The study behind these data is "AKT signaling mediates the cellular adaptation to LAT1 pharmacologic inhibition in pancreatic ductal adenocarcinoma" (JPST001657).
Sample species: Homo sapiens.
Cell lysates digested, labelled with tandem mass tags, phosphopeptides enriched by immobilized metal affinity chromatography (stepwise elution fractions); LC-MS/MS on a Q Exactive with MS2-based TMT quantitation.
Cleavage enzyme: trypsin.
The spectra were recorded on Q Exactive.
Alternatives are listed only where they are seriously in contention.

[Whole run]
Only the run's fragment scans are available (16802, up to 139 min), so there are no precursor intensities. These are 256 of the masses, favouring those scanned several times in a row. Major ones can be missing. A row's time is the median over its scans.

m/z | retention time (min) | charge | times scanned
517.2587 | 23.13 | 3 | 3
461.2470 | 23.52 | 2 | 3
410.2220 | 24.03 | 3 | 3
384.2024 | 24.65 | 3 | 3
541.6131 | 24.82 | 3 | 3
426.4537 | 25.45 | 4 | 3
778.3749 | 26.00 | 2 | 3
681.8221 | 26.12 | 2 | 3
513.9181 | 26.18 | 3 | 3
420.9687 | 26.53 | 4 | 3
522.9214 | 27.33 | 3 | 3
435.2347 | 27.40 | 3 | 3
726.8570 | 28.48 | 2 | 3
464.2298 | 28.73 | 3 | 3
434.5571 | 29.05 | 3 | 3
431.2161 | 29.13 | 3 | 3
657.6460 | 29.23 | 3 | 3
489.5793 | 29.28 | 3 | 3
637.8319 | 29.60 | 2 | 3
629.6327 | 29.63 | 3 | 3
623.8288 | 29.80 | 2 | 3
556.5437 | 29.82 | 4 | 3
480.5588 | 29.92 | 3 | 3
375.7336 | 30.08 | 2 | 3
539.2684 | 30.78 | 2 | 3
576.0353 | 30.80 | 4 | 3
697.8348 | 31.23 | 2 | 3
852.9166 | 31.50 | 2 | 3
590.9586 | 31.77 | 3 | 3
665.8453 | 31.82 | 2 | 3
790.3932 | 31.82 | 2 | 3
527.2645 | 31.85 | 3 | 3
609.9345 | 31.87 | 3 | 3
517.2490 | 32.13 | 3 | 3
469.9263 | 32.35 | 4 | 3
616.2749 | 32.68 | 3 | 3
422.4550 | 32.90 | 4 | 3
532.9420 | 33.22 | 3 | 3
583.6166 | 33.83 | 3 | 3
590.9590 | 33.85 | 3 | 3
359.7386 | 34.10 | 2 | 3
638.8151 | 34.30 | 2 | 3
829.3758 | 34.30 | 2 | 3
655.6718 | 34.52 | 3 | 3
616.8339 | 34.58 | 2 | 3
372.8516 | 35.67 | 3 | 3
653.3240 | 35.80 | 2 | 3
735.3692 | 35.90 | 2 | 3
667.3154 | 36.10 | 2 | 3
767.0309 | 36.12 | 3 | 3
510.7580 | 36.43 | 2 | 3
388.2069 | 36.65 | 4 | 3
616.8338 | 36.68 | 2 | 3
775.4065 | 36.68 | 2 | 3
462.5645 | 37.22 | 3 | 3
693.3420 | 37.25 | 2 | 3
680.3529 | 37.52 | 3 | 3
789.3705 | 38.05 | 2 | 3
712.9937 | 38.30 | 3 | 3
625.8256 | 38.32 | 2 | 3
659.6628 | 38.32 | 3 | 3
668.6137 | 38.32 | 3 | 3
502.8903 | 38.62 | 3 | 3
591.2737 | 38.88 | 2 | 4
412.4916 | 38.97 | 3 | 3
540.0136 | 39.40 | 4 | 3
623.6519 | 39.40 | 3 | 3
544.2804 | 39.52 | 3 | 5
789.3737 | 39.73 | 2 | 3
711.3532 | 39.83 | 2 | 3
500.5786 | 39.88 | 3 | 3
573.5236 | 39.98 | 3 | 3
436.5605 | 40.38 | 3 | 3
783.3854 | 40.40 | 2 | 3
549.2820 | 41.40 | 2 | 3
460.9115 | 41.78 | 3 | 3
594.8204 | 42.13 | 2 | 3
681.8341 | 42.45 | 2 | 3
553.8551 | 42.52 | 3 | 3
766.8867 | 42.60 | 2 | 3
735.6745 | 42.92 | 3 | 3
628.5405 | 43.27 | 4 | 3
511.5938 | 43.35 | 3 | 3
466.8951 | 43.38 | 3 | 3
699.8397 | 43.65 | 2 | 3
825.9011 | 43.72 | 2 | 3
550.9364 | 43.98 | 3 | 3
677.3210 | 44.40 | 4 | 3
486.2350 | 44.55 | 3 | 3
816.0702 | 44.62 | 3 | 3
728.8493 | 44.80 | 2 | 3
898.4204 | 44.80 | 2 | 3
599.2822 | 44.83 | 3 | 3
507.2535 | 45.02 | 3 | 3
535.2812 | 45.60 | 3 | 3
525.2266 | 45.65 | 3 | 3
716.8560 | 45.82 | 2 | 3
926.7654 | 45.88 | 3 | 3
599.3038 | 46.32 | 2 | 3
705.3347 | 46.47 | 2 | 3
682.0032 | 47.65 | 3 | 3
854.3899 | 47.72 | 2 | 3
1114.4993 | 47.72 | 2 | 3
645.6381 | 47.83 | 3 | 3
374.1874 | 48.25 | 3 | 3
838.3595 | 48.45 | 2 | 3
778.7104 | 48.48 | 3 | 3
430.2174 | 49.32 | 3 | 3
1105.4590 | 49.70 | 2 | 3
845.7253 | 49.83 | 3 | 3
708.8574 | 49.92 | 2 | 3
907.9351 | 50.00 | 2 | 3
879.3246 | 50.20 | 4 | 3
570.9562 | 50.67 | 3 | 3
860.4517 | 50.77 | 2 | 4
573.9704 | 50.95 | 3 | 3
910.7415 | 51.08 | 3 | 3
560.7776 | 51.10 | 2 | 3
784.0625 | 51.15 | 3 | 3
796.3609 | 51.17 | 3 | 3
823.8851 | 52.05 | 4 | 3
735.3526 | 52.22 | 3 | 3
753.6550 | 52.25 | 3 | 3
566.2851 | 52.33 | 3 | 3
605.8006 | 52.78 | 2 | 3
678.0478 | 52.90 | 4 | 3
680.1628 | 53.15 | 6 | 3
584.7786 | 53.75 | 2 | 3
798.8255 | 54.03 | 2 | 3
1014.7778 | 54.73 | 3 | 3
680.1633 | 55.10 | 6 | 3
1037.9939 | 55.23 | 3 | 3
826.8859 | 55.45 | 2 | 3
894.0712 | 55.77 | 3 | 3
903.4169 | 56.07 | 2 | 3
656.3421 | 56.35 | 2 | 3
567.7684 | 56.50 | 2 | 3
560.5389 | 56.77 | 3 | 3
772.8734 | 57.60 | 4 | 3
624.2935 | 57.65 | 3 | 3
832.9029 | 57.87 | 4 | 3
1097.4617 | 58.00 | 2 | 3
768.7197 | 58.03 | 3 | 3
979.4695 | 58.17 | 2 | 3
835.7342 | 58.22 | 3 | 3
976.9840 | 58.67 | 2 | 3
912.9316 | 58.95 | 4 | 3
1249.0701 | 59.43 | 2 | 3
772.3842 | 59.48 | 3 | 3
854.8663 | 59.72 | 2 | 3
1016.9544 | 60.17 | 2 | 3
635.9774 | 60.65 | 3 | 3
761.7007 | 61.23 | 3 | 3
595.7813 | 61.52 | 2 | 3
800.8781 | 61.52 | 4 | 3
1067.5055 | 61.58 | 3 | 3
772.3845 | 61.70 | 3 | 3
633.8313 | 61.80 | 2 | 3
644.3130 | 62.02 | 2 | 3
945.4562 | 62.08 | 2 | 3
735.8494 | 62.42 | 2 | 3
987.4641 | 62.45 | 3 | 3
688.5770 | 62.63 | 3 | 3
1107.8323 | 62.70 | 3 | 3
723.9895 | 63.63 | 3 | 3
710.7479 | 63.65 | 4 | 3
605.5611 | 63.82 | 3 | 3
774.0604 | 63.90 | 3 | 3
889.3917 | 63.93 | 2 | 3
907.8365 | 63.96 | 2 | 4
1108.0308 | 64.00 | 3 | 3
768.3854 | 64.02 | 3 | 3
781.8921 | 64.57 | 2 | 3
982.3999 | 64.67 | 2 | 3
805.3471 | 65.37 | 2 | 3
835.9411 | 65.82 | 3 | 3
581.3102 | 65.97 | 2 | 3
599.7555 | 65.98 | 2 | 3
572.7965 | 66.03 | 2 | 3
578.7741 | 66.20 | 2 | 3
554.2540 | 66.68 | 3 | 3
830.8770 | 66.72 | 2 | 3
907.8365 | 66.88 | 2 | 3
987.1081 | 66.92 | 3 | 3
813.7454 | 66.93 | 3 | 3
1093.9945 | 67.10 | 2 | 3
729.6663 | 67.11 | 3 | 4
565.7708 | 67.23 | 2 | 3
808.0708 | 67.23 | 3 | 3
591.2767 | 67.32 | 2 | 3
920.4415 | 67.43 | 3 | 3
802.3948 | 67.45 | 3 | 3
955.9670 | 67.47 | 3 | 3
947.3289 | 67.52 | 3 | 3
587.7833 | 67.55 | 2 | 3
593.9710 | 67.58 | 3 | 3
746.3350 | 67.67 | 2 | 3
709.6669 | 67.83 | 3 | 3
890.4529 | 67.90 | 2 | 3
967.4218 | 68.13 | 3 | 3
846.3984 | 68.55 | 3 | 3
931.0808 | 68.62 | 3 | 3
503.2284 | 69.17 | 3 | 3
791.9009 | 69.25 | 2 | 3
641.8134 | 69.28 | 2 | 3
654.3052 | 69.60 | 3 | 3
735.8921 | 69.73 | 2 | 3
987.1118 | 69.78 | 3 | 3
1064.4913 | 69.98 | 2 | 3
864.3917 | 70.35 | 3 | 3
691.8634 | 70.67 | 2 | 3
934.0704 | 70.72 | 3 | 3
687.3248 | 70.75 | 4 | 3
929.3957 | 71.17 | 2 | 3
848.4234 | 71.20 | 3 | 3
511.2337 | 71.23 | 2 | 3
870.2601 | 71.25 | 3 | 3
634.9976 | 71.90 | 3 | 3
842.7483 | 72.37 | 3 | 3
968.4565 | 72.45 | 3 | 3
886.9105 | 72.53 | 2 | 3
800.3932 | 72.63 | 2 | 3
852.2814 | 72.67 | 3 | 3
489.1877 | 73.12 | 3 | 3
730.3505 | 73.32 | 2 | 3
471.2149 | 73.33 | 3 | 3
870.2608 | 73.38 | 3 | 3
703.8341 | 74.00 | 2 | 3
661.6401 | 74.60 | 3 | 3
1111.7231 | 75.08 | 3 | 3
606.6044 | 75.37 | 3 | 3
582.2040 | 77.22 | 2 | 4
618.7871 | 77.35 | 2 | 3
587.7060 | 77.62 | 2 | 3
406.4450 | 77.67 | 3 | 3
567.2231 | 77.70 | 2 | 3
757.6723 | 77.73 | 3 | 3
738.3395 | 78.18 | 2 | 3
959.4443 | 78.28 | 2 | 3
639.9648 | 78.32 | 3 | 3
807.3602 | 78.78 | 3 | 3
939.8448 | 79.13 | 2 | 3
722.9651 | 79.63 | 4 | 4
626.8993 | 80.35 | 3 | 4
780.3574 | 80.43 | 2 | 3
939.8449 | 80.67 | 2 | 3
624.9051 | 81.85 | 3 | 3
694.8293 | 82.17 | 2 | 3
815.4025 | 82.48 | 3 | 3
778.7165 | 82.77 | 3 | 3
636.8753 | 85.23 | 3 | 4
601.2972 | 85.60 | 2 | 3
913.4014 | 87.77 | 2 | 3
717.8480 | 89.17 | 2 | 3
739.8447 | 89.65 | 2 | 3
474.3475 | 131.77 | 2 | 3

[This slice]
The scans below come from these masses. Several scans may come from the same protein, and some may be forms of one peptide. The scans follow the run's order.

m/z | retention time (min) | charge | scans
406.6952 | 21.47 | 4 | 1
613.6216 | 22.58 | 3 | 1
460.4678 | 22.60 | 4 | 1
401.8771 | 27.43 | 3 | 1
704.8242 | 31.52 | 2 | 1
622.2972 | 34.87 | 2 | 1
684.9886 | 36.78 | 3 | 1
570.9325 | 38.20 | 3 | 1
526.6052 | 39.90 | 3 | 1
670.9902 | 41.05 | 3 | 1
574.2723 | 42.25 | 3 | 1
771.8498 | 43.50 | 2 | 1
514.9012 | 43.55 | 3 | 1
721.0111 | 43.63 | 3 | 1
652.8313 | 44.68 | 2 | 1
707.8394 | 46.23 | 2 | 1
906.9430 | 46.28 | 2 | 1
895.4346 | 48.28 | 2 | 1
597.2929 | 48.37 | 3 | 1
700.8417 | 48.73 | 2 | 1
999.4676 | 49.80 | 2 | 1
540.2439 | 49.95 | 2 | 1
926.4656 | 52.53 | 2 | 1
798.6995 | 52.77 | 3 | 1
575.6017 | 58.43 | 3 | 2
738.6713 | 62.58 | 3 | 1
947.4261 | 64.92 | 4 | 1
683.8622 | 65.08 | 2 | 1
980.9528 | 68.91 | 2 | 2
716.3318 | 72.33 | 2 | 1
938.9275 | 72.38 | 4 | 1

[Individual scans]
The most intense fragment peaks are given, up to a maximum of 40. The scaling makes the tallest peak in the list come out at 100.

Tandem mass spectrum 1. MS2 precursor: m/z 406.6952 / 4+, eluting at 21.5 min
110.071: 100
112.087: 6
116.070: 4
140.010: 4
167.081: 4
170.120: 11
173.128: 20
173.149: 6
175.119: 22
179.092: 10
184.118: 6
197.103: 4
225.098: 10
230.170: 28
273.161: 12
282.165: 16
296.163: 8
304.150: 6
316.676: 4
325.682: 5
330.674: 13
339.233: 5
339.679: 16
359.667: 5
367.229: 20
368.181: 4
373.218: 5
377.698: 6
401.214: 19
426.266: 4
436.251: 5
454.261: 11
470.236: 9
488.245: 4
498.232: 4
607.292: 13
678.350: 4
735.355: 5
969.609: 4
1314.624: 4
Ions assigned: 175.119 = y1, 401.214 = y3, 367.229 = b1, 184.118 = b1++, 454.261 = b2, 296.163 = b3++, 678.350 = b4, 339.679 = b4++, 470.236 = y4-H3PO4, 607.292 = y5-H3PO4, 304.150 = y5-H3PO4++, 735.355 = y6-H3PO4, 368.181 = y6-H3PO4++, 436.251 = b2-H2O, 330.674 = b4-H2O++, 339.233 = a1, 426.266 = a2, 197.103 = internal SH-CO, 225.098 = internal SH, 110.071 = Imm-H, 112.087 = Imm-R-NH3, 230.170 = cleaved tag
Proposed sequence: (tmt)-HSHSIQHS(ph)PER, confident, 99%

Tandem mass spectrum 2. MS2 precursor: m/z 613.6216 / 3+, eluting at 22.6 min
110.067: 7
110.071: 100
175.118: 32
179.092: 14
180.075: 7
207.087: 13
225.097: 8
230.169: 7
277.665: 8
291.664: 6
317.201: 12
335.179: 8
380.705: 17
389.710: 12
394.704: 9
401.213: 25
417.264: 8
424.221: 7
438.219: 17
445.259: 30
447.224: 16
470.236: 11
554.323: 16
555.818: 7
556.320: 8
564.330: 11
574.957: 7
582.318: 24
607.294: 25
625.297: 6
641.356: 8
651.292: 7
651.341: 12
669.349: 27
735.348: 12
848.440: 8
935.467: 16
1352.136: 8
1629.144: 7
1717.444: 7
Compared with scan 1, the neutral mass is about 215.09 Da heavier. The peaks in common include scan 1's y1 and y3. Moved by the same mass, divided by the ion's charge: that scan's b1 to 582.318 (b3 here), b1++ to 291.664 (b3++ here), b2 to 669.349 (b4 here), b4++ to 447.224 (b6++ here).
Ions assigned: 175.118 = y1, 401.213 = y3, 317.201 = b1, 445.259 = b2, 582.318 = b3, 291.664 = b3++, 669.349 = b4, 335.179 = b4++, 447.224 = b6++, 470.236 = y4-H3PO4, 607.294 = y5-H3PO4, 735.348 = y6-H3PO4, 848.440 = y7-H3PO4, 935.467 = y8-H3PO4, 651.341 = b4-H2O, 394.704 = b5-H2O++, 438.219 = b6-H2O++, 417.264 = a2, 554.323 = a3, 641.356 = a4, 207.087 = internal HS-H2O, 225.097 = internal HS, 110.071 = Imm-H, 230.169 = cleaved tag
Proposed sequence: (tmt)-SQHSHSIQHS(ph)PER, confident, 99%

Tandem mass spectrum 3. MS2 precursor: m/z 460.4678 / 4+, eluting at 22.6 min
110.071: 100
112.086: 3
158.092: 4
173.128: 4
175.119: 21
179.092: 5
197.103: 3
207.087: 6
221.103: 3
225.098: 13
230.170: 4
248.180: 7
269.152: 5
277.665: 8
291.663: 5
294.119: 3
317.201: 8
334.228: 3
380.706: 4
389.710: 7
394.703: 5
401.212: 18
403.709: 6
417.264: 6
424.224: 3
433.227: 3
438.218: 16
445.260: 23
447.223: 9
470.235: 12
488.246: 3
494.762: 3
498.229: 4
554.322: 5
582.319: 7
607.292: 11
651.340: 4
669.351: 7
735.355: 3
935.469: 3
The same neutral mass as scan 2, in a different charge state and at about the same time. The peaks in common include scan 2's b1, b2, b3, b3++, b4, b6++, y1 and y3.
Ions assigned: 175.119 = y1, 401.212 = y3, 317.201 = b1, 445.260 = b2, 582.319 = b3, 291.663 = b3++, 669.351 = b4, 403.709 = b5++, 447.223 = b6++, 158.092 = y1-NH3, 470.235 = y4-H3PO4, 607.292 = y5-H3PO4, 735.355 = y6-H3PO4, 935.469 = y8-H3PO4, 651.340 = b4-H2O, 394.703 = b5-H2O++, 438.218 = b6-H2O++, 494.762 = b7-H2O++, 417.264 = a2, 554.322 = a3, 197.103 = internal HS-CO, 207.087 = internal HS-H2O, 225.098 = internal HS, 110.071 = Imm-H, 112.086 = Imm-R-NH3, 230.170 = cleaved tag
Proposed sequence: (tmt)-SQHSHSIQHS(ph)PER, fairly confident, 85% or (tmt)-SQHSHS(ph)IQHSPER, doubtful, 10%

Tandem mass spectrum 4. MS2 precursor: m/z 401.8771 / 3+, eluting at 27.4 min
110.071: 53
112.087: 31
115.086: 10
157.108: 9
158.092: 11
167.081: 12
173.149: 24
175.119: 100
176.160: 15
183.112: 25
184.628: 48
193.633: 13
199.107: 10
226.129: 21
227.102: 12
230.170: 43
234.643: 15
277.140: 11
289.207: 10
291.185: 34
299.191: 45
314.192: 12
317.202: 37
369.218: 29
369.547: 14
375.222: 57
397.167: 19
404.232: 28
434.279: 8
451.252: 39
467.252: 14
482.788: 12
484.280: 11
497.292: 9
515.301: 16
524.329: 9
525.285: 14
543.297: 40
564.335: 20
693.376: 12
Ions assigned: 175.119 = y1, 234.643 = y3++, 291.185 = y4++, 404.232 = y6++, 397.167 = b1, 157.108 = y1-H2O, 158.092 = y1-NH3, 314.192 = y2-NH3, 451.252 = y3-NH3, 226.129 = y3-NH3++, 564.335 = y4-NH3, 693.376 = y5-NH3, 525.285 = b3-H3PO4, 369.218 = prec-H3PO4+++, 199.107 = internal PE-CO, 227.102 = internal PE, 110.071 = Imm-H, 112.087 = Imm-R-NH3, 230.170 = cleaved tag
Proposed sequence: (tmt)-S(ph)PEIHRR, confident, 99%

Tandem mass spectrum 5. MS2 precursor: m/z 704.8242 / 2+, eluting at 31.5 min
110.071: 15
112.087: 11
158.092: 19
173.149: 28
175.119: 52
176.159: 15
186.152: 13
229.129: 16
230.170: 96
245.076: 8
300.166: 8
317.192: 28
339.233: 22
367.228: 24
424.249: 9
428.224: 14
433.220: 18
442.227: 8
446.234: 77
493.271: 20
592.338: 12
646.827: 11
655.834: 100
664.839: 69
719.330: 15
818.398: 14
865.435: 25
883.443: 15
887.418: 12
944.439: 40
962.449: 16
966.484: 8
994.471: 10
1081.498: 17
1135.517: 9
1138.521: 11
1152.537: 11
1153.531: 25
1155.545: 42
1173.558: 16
Ions assigned: 175.119 = y1, 317.192 = y3, 446.234 = y4, 719.330 = y7, 818.398 = y8, 367.228 = b1, 424.249 = b2, 158.092 = y1-NH3, 229.129 = y2-NH3, 300.166 = y3-NH3, 428.224 = y4-H2O, 887.418 = y9-H3PO4, 944.439 = y10-H3PO4, 493.271 = b3-H3PO4, 592.338 = b4-H3PO4, 865.435 = b7-H3PO4, 433.220 = b7-H3PO4++, 994.471 = b8-H3PO4, 339.233 = a1, 655.834 = prec-H3PO4++, 245.076 = internal DE, 110.071 = Imm-H, 112.087 = Imm-R-NH3, 230.170 = cleaved tag
Proposed sequence: (tmt)-HGS(ph)VSADEAAR, confident, 99%

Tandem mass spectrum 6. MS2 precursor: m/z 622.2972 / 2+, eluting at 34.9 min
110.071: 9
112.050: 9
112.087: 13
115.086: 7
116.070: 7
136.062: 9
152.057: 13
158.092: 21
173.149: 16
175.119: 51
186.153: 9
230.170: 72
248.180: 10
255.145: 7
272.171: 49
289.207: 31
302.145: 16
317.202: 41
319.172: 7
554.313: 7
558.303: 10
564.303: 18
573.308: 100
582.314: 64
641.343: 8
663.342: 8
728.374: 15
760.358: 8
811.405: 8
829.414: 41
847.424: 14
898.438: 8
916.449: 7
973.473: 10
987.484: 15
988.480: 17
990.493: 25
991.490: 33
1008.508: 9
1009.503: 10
Ions assigned: 175.119 = y1, 319.172 = y3, 663.342 = y7, 317.202 = b1, 158.092 = y1-NH3, 302.145 = y3-NH3, 829.414 = y9-H3PO4, 554.313 = b4-H3PO4, 641.343 = b5-H3PO4, 728.374 = b6-H3PO4, 289.207 = a1, 573.308 = prec-H3PO4++, 112.087 = Imm-R-NH3, 230.170 = cleaved tag
Proposed sequence: (tmt)-SPS(ph)ASSVGSR, fairly confident, 85% or (tmt)-S(ph)PSASSVGSR, doubtful, 10%

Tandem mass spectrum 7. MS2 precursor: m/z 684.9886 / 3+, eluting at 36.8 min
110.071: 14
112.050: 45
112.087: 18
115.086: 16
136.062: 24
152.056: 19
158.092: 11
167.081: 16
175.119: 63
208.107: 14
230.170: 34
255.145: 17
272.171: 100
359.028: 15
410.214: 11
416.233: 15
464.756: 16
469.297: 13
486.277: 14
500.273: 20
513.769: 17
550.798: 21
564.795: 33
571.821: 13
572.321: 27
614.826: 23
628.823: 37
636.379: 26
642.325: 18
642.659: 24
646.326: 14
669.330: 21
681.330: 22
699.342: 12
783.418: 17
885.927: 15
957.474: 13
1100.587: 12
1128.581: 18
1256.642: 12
Ions assigned: 175.119 = y1, 272.171 = y2, 416.233 = b2, 464.756 = b6++, 500.273 = b7++, 1128.581 = b8, 564.795 = b8++, 1256.642 = b9, 628.823 = b9++, 158.092 = y1-NH3, 255.145 = y2-NH3, 699.342 = y7-H3PO4, 783.418 = b5-NH3, 1100.587 = a8, 112.087 = Imm-R-NH3, 230.170 = cleaved tag
Proposed sequence: (tmt)-ADREVQAEQPSSSS(ph)PR, leaning, 65% or (tmt)-ADREVQAEQPSS(ph)SSPR, doubtful, 10% or (tmt)-ADREVQAEQPS(ph)SSSPR, doubtful, 10% or (tmt)-ADREVQAEQPSSS(ph)SPR, doubtful, 5%

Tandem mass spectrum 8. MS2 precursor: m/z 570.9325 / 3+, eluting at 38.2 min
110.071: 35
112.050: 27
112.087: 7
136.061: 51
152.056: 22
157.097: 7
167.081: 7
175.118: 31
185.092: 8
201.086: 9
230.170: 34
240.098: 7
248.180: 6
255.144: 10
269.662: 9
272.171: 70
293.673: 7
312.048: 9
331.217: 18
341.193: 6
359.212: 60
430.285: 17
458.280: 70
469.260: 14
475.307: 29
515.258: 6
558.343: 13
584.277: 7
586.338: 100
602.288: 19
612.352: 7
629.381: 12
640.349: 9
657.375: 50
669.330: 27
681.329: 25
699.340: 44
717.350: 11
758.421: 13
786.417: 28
Ions assigned: 175.118 = y1, 272.171 = y2, 359.212 = b1, 458.280 = b2, 586.338 = b3, 657.375 = b4, 786.417 = b5, 255.144 = y2-NH3, 341.193 = y3-H3PO4, 515.258 = y5-H3PO4, 602.288 = y6-H3PO4, 699.340 = y7-H3PO4, 640.349 = b4-NH3, 331.217 = a1, 430.285 = a2, 558.343 = a3, 629.381 = a4, 758.421 = a5, 157.097 = internal PS-CO, 167.081 = internal PS-H2O, 185.092 = internal PS, 201.086 = internal AE, 112.087 = Imm-R-NH3, 230.170 = cleaved tag
Proposed sequence: (tmt)-EVQAEQPSSSS(ph)PR, fairly confident, 95%

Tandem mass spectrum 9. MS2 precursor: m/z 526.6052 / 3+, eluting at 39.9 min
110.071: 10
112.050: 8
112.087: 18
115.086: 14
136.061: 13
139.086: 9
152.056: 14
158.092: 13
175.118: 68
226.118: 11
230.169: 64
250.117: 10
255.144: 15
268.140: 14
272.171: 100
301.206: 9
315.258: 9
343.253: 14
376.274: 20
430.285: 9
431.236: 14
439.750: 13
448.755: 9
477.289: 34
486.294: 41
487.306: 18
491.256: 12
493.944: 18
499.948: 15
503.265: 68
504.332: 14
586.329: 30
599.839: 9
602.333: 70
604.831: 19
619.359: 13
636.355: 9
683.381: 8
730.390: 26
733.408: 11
Ions assigned: 175.118 = y1, 272.171 = y2, 343.253 = b1, 430.285 = b2, 487.306 = b3, 602.333 = b4, 730.390 = b5, 158.092 = y1-NH3, 255.144 = y2-NH3, 439.750 = y8-H3PO4++, 604.831 = b10-H3PO4++, 315.258 = a1, 493.944 = prec-H3PO4+++, 226.118 = internal QP, 112.087 = Imm-R-NH3, 230.169 = cleaved tag
Proposed sequence: (tmt)-LSGDQPAART(ph)PR, confident, 99%

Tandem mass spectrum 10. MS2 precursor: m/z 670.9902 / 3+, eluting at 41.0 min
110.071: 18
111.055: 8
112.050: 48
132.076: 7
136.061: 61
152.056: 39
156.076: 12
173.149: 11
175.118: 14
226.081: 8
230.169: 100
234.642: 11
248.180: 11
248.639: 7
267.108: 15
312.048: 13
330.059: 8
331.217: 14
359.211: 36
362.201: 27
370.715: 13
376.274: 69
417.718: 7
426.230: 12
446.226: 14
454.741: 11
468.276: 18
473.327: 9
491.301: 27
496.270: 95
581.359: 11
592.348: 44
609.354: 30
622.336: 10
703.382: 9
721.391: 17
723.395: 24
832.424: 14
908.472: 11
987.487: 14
Ions assigned: 376.274 = y1, 491.301 = y2, 592.348 = y3, 721.391 = y4, 359.211 = b1, 496.270 = b2, 248.639 = b2++, 609.354 = b3, 723.395 = b4, 362.201 = b4++, 426.230 = b5++, 908.472 = b6, 454.741 = b6++, 703.382 = y4-H2O, 832.424 = y5-NH3, 417.718 = b5-NH3++, 446.226 = b6-NH3++, 331.217 = a1, 468.276 = a2, 581.359 = a3, 110.071 = Imm-H, 230.169 = cleaved tag
Proposed sequence: (tmt)-EHLNQGS(ph)SQETDK(tmt), tentative, 55% or (tmt)-EHLNQGSS(ph)QETDK(tmt), tentative, 45%

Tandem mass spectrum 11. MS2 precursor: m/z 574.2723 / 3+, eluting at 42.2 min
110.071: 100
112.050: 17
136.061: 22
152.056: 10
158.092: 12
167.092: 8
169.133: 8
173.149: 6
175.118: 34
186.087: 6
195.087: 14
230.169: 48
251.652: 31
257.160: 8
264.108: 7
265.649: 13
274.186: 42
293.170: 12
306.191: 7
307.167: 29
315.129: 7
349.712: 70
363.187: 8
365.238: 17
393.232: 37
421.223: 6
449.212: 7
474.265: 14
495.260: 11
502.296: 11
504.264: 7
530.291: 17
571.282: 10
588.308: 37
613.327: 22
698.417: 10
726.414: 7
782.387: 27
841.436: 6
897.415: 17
Ions assigned: 175.118 = y1, 274.186 = y2, 474.265 = y4, 588.308 = y5, 363.187 = y6++, 782.387 = y7, 897.415 = y8, 449.212 = y8++, 393.232 = b1, 530.291 = b2, 265.649 = b2++, 158.092 = y1-NH3, 257.160 = y2-NH3, 571.282 = y5-NH3, 613.327 = b3-H3PO4, 307.167 = b3-H3PO4++, 726.414 = b4-H3PO4, 841.436 = b5-H3PO4, 421.223 = b5-H3PO4++, 365.238 = a1, 502.296 = a2, 167.092 = internal GH-CO, 186.087 = internal NA, 195.087 = internal GH, 315.129 = internal NAE, 110.071 = Imm-H, 230.169 = cleaved tag
Proposed sequence: (tmt)-YHT(ph)IN(deam)GHNAEVR, fairly confident, 90%

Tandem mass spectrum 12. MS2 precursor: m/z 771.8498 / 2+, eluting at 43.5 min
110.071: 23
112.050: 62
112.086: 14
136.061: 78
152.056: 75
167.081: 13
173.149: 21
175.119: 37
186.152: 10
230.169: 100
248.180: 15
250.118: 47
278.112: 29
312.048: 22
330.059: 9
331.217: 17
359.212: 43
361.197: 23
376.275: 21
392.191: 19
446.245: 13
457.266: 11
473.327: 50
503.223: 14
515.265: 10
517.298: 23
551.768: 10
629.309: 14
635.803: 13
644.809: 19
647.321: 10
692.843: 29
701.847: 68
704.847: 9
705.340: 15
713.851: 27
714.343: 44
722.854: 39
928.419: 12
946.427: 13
Ions assigned: 175.119 = y1, 361.197 = y2, 517.298 = y3, 359.212 = b1, 446.245 = b2, 647.321 = b4, 515.265 = b3-H2O, 629.309 = b4-H2O, 928.419 = b7-H3PO4, 635.803 = b9-H3PO4++, 331.217 = a1, 722.854 = prec-H3PO4++, 112.086 = Imm-R-NH3, 230.169 = cleaved tag
Proposed sequence: (tmt)-ESSNPS(ph)DRWR, confident, 98%

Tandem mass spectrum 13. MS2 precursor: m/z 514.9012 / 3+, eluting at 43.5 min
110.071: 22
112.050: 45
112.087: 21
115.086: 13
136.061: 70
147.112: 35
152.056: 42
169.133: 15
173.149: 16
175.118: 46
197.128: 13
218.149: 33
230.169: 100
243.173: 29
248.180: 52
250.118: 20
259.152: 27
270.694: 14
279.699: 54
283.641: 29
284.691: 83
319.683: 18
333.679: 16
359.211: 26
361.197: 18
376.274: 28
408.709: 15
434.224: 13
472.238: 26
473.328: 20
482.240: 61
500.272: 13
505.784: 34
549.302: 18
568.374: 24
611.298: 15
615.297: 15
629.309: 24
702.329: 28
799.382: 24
The same neutral mass as scan 12, at another charge and at about the same time. A modification may sit on another residue here, which would move the fragments between the two sites. Recurring here: scan 12's b1, y1 and y2.
Ions assigned: 175.118 = y1, 361.197 = y2, 259.152 = y3++, 408.709 = y6++, 359.211 = b1, 500.272 = y3-NH3, 615.297 = y4-NH3, 702.329 = y5-NH3, 799.382 = y6-NH3, 629.309 = b4-H3PO4, 482.240 = prec-H3PO4+++, 112.087 = Imm-R-NH3, 230.169 = cleaved tag
Proposed sequence: (tmt)-ES(ph)SNPSDRWR, tentative, 55% or (tmt)-ESS(ph)NPSDRWR, tentative, 40%

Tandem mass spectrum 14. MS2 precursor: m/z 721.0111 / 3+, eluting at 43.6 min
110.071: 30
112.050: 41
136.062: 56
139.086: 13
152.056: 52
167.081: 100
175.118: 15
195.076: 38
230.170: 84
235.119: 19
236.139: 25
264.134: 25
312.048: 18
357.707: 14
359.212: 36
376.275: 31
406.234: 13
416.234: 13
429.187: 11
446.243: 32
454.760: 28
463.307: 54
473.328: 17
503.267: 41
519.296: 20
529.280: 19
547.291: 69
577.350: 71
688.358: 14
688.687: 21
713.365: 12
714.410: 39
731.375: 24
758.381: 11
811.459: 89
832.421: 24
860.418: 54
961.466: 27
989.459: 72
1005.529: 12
Ions assigned: 376.275 = y1, 463.307 = y2, 577.350 = y3, 714.410 = y4, 357.707 = y4++, 811.459 = y5, 406.234 = y5++, 454.760 = y6++, 359.212 = b1, 446.243 = b2, 547.291 = b3, 731.375 = b5, 860.418 = b6, 989.459 = b7, 529.280 = b3-H2O, 713.365 = b5-H2O, 519.296 = a3, 832.421 = a6, 961.466 = a7, 688.358 = prec-H3PO4+++, 235.119 = internal PH, 110.071 = Imm-H, 230.170 = cleaved tag, 688.687 = prec-H3PO4+++ iso1
Proposed sequence: (tmt)-ESTPSEEPS(ph)PPHNSK(tmt), confident, 99%

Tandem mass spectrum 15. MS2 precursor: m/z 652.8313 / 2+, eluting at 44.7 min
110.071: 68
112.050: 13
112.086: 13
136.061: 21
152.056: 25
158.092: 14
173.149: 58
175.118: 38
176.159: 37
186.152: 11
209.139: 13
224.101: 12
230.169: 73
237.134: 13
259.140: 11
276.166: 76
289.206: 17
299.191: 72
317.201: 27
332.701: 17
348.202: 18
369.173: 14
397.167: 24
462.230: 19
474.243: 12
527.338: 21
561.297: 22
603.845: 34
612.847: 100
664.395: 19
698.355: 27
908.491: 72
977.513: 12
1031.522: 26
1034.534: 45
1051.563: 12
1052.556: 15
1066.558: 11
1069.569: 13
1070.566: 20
Ions assigned: 175.118 = y1, 276.166 = y2, 462.230 = y4, 561.297 = y5, 698.355 = y6, 908.491 = y8, 397.167 = b1, 158.092 = y1-NH3, 259.140 = y2-NH3, 369.173 = a1, 603.845 = prec-H3PO4++, 348.202 = internal PLH, 110.071 = Imm-H, 112.086 = Imm-R-NH3, 230.169 = cleaved tag
Proposed sequence: (tmt)-S(ph)PLHVGETR, confident, 99%

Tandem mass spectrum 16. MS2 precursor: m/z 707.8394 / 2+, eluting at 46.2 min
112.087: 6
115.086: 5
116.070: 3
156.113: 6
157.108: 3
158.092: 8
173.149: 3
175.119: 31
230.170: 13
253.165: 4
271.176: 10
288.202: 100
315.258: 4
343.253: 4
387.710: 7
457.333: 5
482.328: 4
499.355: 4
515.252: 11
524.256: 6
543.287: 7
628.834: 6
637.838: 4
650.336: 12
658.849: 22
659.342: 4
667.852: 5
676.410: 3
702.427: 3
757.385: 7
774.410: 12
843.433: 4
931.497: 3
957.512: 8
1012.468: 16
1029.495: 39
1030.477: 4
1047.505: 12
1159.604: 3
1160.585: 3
Ions assigned: 175.119 = y1, 288.202 = y2, 343.253 = b1, 499.355 = b2, 774.410 = b4, 387.710 = b4++, 157.108 = y1-H2O, 158.092 = y1-NH3, 271.176 = y2-NH3, 543.287 = y5-H3PO4, 482.328 = b2-NH3, 757.385 = b4-NH3, 843.433 = b5-H3PO4, 1029.495 = b7-H3PO4, 515.252 = b7-H3PO4++, 315.258 = a1, 658.849 = prec-H3PO4++, 112.087 = Imm-R-NH3, 230.170 = cleaved tag
Proposed sequence: (tmt)-LRC(cam)DS(ph)ADLR, confident, 99%

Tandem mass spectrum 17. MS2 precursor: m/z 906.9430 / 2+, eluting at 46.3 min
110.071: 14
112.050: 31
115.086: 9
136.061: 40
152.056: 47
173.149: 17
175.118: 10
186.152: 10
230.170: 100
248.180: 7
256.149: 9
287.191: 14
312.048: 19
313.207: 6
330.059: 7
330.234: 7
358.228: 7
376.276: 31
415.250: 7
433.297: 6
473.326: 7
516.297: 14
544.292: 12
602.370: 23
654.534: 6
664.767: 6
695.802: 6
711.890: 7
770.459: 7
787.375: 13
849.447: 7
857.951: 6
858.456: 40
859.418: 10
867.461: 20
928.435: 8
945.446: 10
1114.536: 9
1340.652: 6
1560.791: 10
Ions assigned: 376.276 = y1, 602.370 = y3, 287.191 = b1, 358.228 = b2, 415.250 = b3, 544.292 = b4, 787.375 = b7, 945.446 = b9, 770.459 = y5-H3PO4, 330.234 = a2, 516.297 = a4, 857.951 = prec-H3PO4++, 230.170 = cleaved tag
Proposed sequence: (tmt)-GAGEGGEASVS(ph)PEK(tmt), confident, 99%

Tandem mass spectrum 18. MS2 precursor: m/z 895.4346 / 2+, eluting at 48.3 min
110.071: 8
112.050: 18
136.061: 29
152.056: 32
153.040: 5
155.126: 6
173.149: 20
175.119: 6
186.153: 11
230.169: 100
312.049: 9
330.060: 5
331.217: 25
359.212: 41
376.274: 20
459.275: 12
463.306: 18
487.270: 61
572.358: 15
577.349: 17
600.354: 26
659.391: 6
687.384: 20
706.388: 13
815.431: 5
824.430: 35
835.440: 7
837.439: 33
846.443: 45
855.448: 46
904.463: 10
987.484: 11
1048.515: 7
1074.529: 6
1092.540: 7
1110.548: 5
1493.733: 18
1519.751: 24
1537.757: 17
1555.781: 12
Ions assigned: 376.274 = y1, 463.306 = y2, 577.349 = y3, 706.388 = y4, 835.440 = y5, 359.212 = b1, 487.270 = b2, 600.354 = b3, 687.384 = b4, 904.463 = y6-H3PO4, 1092.540 = y8-H3PO4, 331.217 = a1, 459.275 = a2, 572.358 = a3, 659.391 = a4, 846.443 = prec-H3PO4++, 230.169 = cleaved tag
Proposed sequence: (tmt)-EQLSTS(ph)EENSK(tmt), leaning, 75% or (tmt)-EQLST(ph)SEENSK(tmt), doubtful, 20%

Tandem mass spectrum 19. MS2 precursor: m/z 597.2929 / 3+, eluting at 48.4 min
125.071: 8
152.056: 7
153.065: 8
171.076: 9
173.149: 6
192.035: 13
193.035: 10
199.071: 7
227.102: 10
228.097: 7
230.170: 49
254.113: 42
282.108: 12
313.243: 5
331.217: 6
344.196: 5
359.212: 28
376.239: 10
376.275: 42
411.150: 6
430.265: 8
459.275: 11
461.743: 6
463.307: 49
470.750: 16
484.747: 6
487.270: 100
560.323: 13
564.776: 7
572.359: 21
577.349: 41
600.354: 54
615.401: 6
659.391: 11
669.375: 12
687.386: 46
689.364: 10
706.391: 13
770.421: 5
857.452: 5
Ions assigned: 376.275 = y1, 463.307 = y2, 577.349 = y3, 706.391 = y4, 359.212 = b1, 487.270 = b2, 600.354 = b3, 687.386 = b4, 560.323 = y3-NH3, 689.364 = y4-NH3, 669.375 = b4-H2O, 770.421 = b5-H2O, 857.452 = b6-H3PO4, 331.217 = a1, 459.275 = a2, 572.359 = a3, 659.391 = a4, 230.170 = cleaved tag
Proposed sequence: (tmt)-EQLSTS(ph)EENSK(tmt), leaning, 65% or (tmt)-EQLST(ph)SEENSK(tmt), doubtful, 30%

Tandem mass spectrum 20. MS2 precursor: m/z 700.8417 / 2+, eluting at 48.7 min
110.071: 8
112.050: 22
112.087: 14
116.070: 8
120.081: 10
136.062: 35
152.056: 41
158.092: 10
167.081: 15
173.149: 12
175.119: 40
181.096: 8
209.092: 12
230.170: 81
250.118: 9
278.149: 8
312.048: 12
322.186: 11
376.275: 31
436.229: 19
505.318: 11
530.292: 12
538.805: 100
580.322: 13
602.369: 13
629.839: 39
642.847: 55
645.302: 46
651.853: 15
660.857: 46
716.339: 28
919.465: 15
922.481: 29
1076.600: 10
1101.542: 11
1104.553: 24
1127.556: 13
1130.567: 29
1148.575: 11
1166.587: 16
Ions assigned: 175.119 = y1, 322.186 = y2, 436.229 = y3, 1076.600 = y7, 538.805 = y7++, 158.092 = y1-NH3, 530.292 = y7-NH3++, 580.322 = y8-H3PO4++, 116.070 = a1, 651.853 = prec-H3PO4++, 112.087 = Imm-R-NH3, 120.081 = Imm-F, 230.170 = cleaved tag
Proposed sequence: (ac)-TT(ph)PGK(tmt)ENFR, confident, 98%

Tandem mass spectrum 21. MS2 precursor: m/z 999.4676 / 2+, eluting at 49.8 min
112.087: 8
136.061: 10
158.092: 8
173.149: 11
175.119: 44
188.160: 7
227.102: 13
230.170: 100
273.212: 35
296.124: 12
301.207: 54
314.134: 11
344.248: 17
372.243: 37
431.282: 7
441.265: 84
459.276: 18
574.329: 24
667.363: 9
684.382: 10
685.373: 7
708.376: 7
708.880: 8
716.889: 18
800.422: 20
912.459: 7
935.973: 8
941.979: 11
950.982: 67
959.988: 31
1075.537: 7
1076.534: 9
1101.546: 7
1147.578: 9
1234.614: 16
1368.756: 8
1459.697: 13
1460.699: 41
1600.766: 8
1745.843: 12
Ions assigned: 175.119 = y1, 574.329 = y5, 800.422 = y7, 1075.537 = y10, 1459.697 = y14, 301.207 = b1, 372.243 = b2, 158.092 = y1-NH3, 441.265 = b3-H3PO4, 667.363 = b5-H3PO4, 912.459 = b8-H3PO4, 273.212 = a1, 344.248 = a2, 227.102 = internal PE, 296.124 = internal PES-H2O, 314.134 = internal PES, 112.087 = Imm-R-NH3, 230.170 = cleaved tag, 1076.534 = y10 iso1
Proposed sequence: (tmt)-AAS(ph)PESASSTPESLQAR, tentative, 60% or (tmt)-AASPES(ph)ASSTPESLQAR, doubtful, 30%

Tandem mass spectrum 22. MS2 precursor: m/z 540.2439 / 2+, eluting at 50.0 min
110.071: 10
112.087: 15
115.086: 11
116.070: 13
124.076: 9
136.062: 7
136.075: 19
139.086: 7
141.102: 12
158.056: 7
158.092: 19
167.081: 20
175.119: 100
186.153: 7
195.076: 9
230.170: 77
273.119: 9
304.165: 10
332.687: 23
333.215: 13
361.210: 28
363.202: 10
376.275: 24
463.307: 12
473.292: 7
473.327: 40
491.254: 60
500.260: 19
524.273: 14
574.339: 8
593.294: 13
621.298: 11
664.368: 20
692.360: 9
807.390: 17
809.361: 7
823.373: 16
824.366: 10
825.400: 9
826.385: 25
Ions assigned: no assignments
Proposed sequence: unassigned

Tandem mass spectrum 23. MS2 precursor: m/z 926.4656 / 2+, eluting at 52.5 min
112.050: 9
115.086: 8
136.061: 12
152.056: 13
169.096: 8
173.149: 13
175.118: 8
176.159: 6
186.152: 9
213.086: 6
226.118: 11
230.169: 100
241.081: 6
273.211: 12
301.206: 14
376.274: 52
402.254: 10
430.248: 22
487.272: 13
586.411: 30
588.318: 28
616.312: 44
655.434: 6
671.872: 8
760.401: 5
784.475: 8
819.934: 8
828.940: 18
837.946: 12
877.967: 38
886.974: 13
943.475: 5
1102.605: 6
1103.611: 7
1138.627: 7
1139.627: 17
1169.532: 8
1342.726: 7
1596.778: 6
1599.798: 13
Ions assigned: 376.274 = y1, 586.411 = y3, 301.206 = b1, 430.248 = b2, 487.272 = b3, 616.312 = b4, 655.434 = y4-H3PO4, 784.475 = y5-H3PO4, 1138.627 = y8-H3PO4, 273.211 = a1, 402.254 = a2, 588.318 = a4, 230.169 = cleaved tag
Proposed sequence: (tmt)-AEGEPQEES(ph)PLK(tmt), fairly confident, 90%

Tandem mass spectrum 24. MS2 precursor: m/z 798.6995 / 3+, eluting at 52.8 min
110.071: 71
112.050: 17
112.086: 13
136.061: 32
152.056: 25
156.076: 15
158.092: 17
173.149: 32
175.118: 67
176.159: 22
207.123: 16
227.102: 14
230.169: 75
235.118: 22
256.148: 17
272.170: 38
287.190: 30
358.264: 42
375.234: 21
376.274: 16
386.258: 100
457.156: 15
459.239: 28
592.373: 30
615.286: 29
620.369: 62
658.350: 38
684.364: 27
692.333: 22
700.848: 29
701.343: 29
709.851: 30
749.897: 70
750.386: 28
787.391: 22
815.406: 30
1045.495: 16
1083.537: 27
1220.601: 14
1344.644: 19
Ions assigned: 175.118 = y1, 375.234 = y3, 658.350 = y6, 787.391 = y7, 287.190 = b1, 386.258 = b2, 620.369 = b4, 158.092 = y1-NH3, 1083.537 = y10-H3PO4, 1220.601 = y11-H3PO4, 358.264 = a2, 592.373 = a4, 207.123 = internal PH-CO, 227.102 = internal PE, 235.118 = internal PH, 457.156 = internal PEDD, 110.071 = Imm-H, 112.086 = Imm-R-NH3, 230.169 = cleaved tag
Proposed sequence: (tmt)-GVPHPEDDHS(ph)QVEGPESLR, confident, 99%

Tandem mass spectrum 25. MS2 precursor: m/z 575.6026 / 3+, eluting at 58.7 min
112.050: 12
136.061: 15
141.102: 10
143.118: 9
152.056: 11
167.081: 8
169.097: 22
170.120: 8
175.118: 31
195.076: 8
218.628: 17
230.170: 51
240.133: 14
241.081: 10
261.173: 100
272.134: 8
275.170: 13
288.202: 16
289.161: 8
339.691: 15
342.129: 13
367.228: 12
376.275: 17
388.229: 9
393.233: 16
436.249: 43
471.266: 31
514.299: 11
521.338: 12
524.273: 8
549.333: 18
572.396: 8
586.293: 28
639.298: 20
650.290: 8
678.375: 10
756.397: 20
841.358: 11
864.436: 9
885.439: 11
Ions assigned: 175.118 = y1, 289.161 = y2, 388.229 = y3, 650.290 = y5, 367.228 = b1, 272.134 = y2-NH3, 471.266 = y4-CH4SO, 586.293 = y5-CH4SO, 756.397 = y7-CH4SO, 885.439 = y8-CH4SO, 436.249 = b2-H3PO4, 218.628 = b2-H3PO4++, 549.333 = b3-H3PO4, 275.170 = b3-H3PO4++, 678.375 = b4-H3PO4, 339.691 = b4-H3PO4++, 864.436 = b6-H3PO4, 230.170 = cleaved tag
Proposed sequence: (tmt)-HS(ph)LEEGLDM(ox)VNR, confident, 99%

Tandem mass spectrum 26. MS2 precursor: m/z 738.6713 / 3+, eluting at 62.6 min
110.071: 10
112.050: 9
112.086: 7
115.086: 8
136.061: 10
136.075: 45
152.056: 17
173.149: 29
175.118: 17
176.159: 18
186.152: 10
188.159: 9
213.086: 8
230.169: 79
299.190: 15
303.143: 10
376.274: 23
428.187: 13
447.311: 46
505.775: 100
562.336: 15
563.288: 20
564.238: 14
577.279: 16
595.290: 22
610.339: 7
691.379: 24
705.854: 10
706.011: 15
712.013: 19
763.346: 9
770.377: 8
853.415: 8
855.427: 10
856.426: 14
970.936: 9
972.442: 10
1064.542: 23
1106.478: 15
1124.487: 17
Ions assigned: 376.274 = y1, 447.311 = y2, 562.336 = y3, 691.379 = y4, 505.775 = y6++, 563.288 = y7++, 705.854 = y10++, 770.377 = y11++, 577.279 = b3-H3PO4, 763.346 = b5-H3PO4, 1106.478 = b8-H3PO4, 706.011 = prec-H3PO4+++, 564.238 = internal DYRE, 112.086 = Imm-R-NH3, 136.075 = Imm-Y, 230.169 = cleaved tag
Proposed sequence: (tmt)-S(ph)YDEGLDDYREDAK(tmt), confident, 99%

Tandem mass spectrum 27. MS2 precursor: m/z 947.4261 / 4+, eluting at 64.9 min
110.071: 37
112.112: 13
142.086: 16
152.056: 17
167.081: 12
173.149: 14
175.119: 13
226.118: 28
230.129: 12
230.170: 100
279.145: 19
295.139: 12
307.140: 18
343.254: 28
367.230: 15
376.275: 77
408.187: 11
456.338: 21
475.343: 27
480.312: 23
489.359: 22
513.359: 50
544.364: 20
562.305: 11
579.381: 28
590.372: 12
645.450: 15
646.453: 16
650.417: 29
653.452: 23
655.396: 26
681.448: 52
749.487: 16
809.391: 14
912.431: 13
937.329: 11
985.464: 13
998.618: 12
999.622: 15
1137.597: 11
Ions assigned: 343.254 = b1, 456.338 = b2, 513.359 = b3, 681.448 = b5, 1137.597 = b9, 809.391 = b14++, 985.464 = b17++, 912.431 = b16-H2O++, 653.452 = a5, 226.118 = internal GPA, 110.071 = Imm-H, 230.170 = cleaved tag
Proposed sequence: (tmt)-LLGPAPEDDGGHNDHSQPQASQDQDSHTLS(ph)PQV, tentative, 50% or something else, tentative, 50%

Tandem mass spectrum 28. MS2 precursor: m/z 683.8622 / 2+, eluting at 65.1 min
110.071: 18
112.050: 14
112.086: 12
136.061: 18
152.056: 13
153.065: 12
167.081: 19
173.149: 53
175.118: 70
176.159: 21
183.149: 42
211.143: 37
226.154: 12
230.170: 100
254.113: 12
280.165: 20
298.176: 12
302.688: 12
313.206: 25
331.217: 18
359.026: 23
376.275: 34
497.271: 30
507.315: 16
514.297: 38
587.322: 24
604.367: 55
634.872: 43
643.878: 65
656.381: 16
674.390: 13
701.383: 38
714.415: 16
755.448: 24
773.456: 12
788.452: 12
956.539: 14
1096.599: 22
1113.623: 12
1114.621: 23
Ions assigned: 175.118 = y1, 514.297 = y4, 714.415 = y6, 956.539 = y8, 497.271 = y4-NH3, 656.381 = b4-H3PO4, 755.448 = b5-H3PO4, 634.872 = prec-H3PO4++, 280.165 = internal TVP-H2O, 298.176 = internal TVP, 112.086 = Imm-R-NH3, 230.170 = cleaved tag
Proposed sequence: (tmt)-T(ph)LETVPLER, fairly confident, 95%

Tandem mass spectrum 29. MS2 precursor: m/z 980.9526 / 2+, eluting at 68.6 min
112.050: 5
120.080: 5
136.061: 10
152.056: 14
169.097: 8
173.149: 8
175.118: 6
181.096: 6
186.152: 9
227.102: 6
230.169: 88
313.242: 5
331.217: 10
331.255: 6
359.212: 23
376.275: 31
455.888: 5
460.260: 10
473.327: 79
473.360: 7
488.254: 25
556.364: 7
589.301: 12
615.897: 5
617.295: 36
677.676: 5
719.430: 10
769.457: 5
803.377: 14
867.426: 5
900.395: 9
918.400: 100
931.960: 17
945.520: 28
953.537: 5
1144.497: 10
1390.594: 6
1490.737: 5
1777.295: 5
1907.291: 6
Ions assigned: 376.275 = y1, 473.327 = y2, 359.212 = b1, 488.254 = b2, 617.295 = b3, 803.377 = b4, 918.400 = b5, 1144.497 = b7, 556.364 = y3-H3PO4, 719.430 = y4-H3PO4, 945.520 = y6-H3PO4, 900.395 = b5-H2O, 1390.594 = b9-H3PO4, 331.217 = a1, 460.260 = a2, 589.301 = a3, 931.960 = prec-H3PO4++, 227.102 = internal PE, 230.169 = cleaved tag
Proposed sequence: (tmt)-EEEWDPEYT(ph)PK(tmt), confident, 99%

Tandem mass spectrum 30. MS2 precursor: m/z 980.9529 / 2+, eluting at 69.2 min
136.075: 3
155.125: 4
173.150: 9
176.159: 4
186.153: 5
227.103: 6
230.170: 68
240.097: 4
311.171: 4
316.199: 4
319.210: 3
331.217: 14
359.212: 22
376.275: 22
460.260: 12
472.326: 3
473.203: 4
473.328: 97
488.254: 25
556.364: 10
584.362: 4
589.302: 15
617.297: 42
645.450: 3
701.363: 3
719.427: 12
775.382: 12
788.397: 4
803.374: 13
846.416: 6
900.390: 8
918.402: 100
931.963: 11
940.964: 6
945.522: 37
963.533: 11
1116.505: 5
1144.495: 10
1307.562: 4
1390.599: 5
The same precursor as scan 29. Recurring here: scan 29's b1, b2, b3, b4, b5, b7, y1 and y2.
Ions assigned: 376.275 = y1, 473.328 = y2, 359.212 = b1, 488.254 = b2, 617.297 = b3, 803.374 = b4, 918.402 = b5, 1144.495 = b7, 1307.562 = b8, 556.364 = y3-H3PO4, 719.427 = y4-H3PO4, 945.522 = y6-H3PO4, 900.390 = b5-H2O, 1390.599 = b9-H3PO4, 331.217 = a1, 460.260 = a2, 589.302 = a3, 775.382 = a4, 1116.505 = a7, 931.963 = prec-H3PO4++, 227.103 = internal PE, 136.075 = Imm-Y, 230.170 = cleaved tag
Proposed sequence: (tmt)-EEEWDPEYT(ph)PK(tmt), confident, 99%

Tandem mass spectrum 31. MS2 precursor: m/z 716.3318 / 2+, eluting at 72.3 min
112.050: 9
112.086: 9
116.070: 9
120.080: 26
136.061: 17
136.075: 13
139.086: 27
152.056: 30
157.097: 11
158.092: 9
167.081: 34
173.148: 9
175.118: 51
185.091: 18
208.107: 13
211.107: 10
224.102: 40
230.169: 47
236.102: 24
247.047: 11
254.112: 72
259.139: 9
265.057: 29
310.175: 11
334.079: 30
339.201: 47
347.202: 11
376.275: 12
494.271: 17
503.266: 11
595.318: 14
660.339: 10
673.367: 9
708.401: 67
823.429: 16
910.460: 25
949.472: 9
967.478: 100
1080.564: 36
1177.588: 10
Ions assigned: 175.118 = y1, 910.460 = y6, 967.478 = y7, 185.091 = b2, 158.092 = y1-NH3, 949.472 = y7-H2O, 167.081 = b2-H2O, 157.097 = a2, 112.086 = Imm-R-NH3
Proposed sequence: (ac)-AALS(ph)GVRWLT(ph)R, doubtful, 35% or something else, leaning, 65%

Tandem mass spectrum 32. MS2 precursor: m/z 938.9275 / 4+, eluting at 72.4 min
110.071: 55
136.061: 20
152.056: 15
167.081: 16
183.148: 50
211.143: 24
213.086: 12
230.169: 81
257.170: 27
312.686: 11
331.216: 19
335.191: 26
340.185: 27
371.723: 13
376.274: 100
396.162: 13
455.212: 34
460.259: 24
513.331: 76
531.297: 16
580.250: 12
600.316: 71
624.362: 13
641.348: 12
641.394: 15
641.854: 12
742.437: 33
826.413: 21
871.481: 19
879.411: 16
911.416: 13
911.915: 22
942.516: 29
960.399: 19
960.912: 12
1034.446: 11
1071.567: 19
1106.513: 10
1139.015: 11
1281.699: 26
Ions assigned: 376.274 = y1, 513.331 = y2, 257.170 = y2++, 641.394 = y3, 742.437 = y4, 371.723 = y4++, 871.481 = y5, 942.516 = y6, 1071.567 = y7, 1281.699 = y9, 641.348 = y9++, 331.216 = b1, 460.259 = b2, 531.297 = b3, 624.362 = y3-NH3, 312.686 = y3-NH3++, 600.316 = b4-H3PO4, 826.413 = b6-H3PO4, 960.399 = b16-H3PO4++, 183.148 = internal PI-CO, 211.143 = internal PI, 213.086 = internal DP, 340.185 = internal PIE, 396.162 = internal HGSN, 455.212 = internal PIED, 110.071 = Imm-H, 230.169 = cleaved tag, 641.854 = y9++ iso1
Proposed sequence: (tmt)-TEAS(ph)PESM(ox)LS(ph)PSHGSNPIEDPLEAETQHK(tmt), tentative, 55% or (tmt)-TEAS(ph)PESM(ox)LSPSHGS(ph)NPIEDPLEAETQHK(tmt), doubtful, 15% or (tmt)-TEAS(ph)PES(ph)M(ox)LSPSHGSNPIEDPLEAETQHK(tmt), doubtful, 15% or (tmt)-TEAS(ph)PESM(ox)LSPS(ph)HGSNPIEDPLEAETQHK(tmt), doubtful, 15%

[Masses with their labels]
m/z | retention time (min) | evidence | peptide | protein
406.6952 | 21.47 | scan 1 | (tmt)-HSHSIQHS(ph)PER | BCLAF1
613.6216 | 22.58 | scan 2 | (tmt)-SQHSHSIQHS(ph)PER | BCLAF1
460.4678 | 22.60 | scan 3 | (tmt)-SQHSHSIQHS(ph)PER (site uncertain) | BCLAF1
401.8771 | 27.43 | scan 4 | (tmt)-S(ph)PEIHRR | BCLAF1 (or a close relative)
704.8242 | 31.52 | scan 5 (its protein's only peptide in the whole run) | (tmt)-HGS(ph)VSADEAAR | CLN6 (rests on one peptide)
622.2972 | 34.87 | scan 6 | (tmt)-SPS(ph)ASSVGSR (site uncertain) | TRIM24
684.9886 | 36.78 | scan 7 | (tmt)-ADREVQAEQPSSSS(ph)PR (site uncertain) | RBMX2
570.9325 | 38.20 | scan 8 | (tmt)-EVQAEQPSSSS(ph)PR | RBMX2
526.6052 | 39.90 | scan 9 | (tmt)-LSGDQPAART(ph)PR | TCOF1
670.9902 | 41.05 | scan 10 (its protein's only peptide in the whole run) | (tmt)-EHLNQGS(ph)SQETDK(tmt) (site uncertain) | SCG2 (rests on one peptide)
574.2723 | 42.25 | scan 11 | (tmt)-YHT(ph)IN(deam)GHNAEVR | HNRNPA2B1
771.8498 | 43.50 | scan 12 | (tmt)-ESSNPS(ph)DRWR | RBMX2
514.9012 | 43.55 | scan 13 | (tmt)-ES(ph)SNPSDRWR (site uncertain) | RBMX2
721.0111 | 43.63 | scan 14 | (tmt)-ESTPSEEPS(ph)PPHNSK(tmt) | ARHGAP21
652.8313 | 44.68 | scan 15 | (tmt)-S(ph)PLHVGETR | TRIM24
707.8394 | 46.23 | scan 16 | (tmt)-LRC(cam)DS(ph)ADLR | BCLAF1
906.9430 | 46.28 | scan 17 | (tmt)-GAGEGGEASVS(ph)PEK(tmt) | TCOF1
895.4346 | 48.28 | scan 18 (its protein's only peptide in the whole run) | (tmt)-EQLSTS(ph)EENSK(tmt) (site uncertain) | CSN1S2 of Bos taurus, a contaminant (rests on one peptide)
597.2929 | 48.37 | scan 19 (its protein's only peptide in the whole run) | (tmt)-EQLSTS(ph)EENSK(tmt) (site uncertain) | CSN1S2 of Bos taurus, a contaminant (rests on one peptide)
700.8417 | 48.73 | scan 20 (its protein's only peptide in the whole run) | (ac)-TT(ph)PGK(tmt)ENFR | KPNA1 (rests on one peptide)
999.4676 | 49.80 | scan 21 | (tmt)-AAS(ph)PESASSTPESLQAR (site uncertain) | CENPT
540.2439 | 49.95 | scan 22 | unknown | -
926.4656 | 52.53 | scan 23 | (tmt)-AEGEPQEES(ph)PLK(tmt) | BCLAF1
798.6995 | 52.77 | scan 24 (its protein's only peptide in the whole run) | (tmt)-GVPHPEDDHS(ph)QVEGPESLR | PDXDC1 (rests on one peptide)
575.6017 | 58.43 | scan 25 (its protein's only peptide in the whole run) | (tmt)-HS(ph)LEEGLDM(ox)VNR | PABIR2 (rests on one peptide)
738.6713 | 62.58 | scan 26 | (tmt)-S(ph)YDEGLDDYREDAK(tmt) | ARHGAP21
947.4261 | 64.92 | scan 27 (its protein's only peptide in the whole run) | (tmt)-LLGPAPEDDGGHNDHSQPQASQDQDSHTLS(ph)PQV (uncertain) | ZNF592, if the peptide is right (rests on one peptide)
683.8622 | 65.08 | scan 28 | (tmt)-T(ph)LETVPLER | HNRNPA2B1
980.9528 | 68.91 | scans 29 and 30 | (tmt)-EEEWDPEYT(ph)PK(tmt) | BCLAF1 (or a close relative)
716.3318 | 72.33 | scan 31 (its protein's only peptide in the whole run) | (ac)-AALS(ph)GVRWLT(ph)R (only a guess) | IDH3B, if the peptide is right (rests on one peptide)
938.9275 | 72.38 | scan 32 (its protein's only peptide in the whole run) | (tmt)-TEAS(ph)PESM(ox)LS(ph)PSHGSNPIEDPLEAETQHK(tmt) (site uncertain) | BRD8 (or a close relative) (rests on one peptide)

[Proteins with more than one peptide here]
- Scans 1, 2, 3, 4, 16, 23, 29 and 30: 6 peptides of Bcl-2-associated transcription factor 1 (BCLAF1, Q9NYF8). These scans cover residues 169-180, 259-271, 648-654, 686-694 and 832-842 of its 920 residues. 2 of the peptides could also come from a close relative.
- Scans 6 and 15: 2 peptides of Transcription intermediary factor 1-alpha (TRIM24, O15164). These scans cover residues 685-694 and 811-819 of its 1050 residues.
- Scans 7, 8, 12 and 13: 3 peptides of RNA-binding motif protein, X-linked 2 (RBMX2, Q9Y388). These scans cover residues 175-190 and 312-321 of its 322 residues.
- Scans 9 and 17: 2 peptides of Treacle protein (TCOF1, Q13428). These scans cover residues 1349-1360 and 1368-1381 of its 1488 residues.
- Scans 11 and 28: 2 peptides of Heterogeneous nuclear ribonucleoproteins A2/B1 (HNRNPA2B1, P22626). These scans cover residues 4-12 and 174-185 of its 353 residues.
- Scans 14 and 26: 2 peptides of Rho GTPase-activating protein 21 (ARHGAP21, Q5T5U3). These scans cover residues 881-894 and 1496-1510 of its 1958 residues.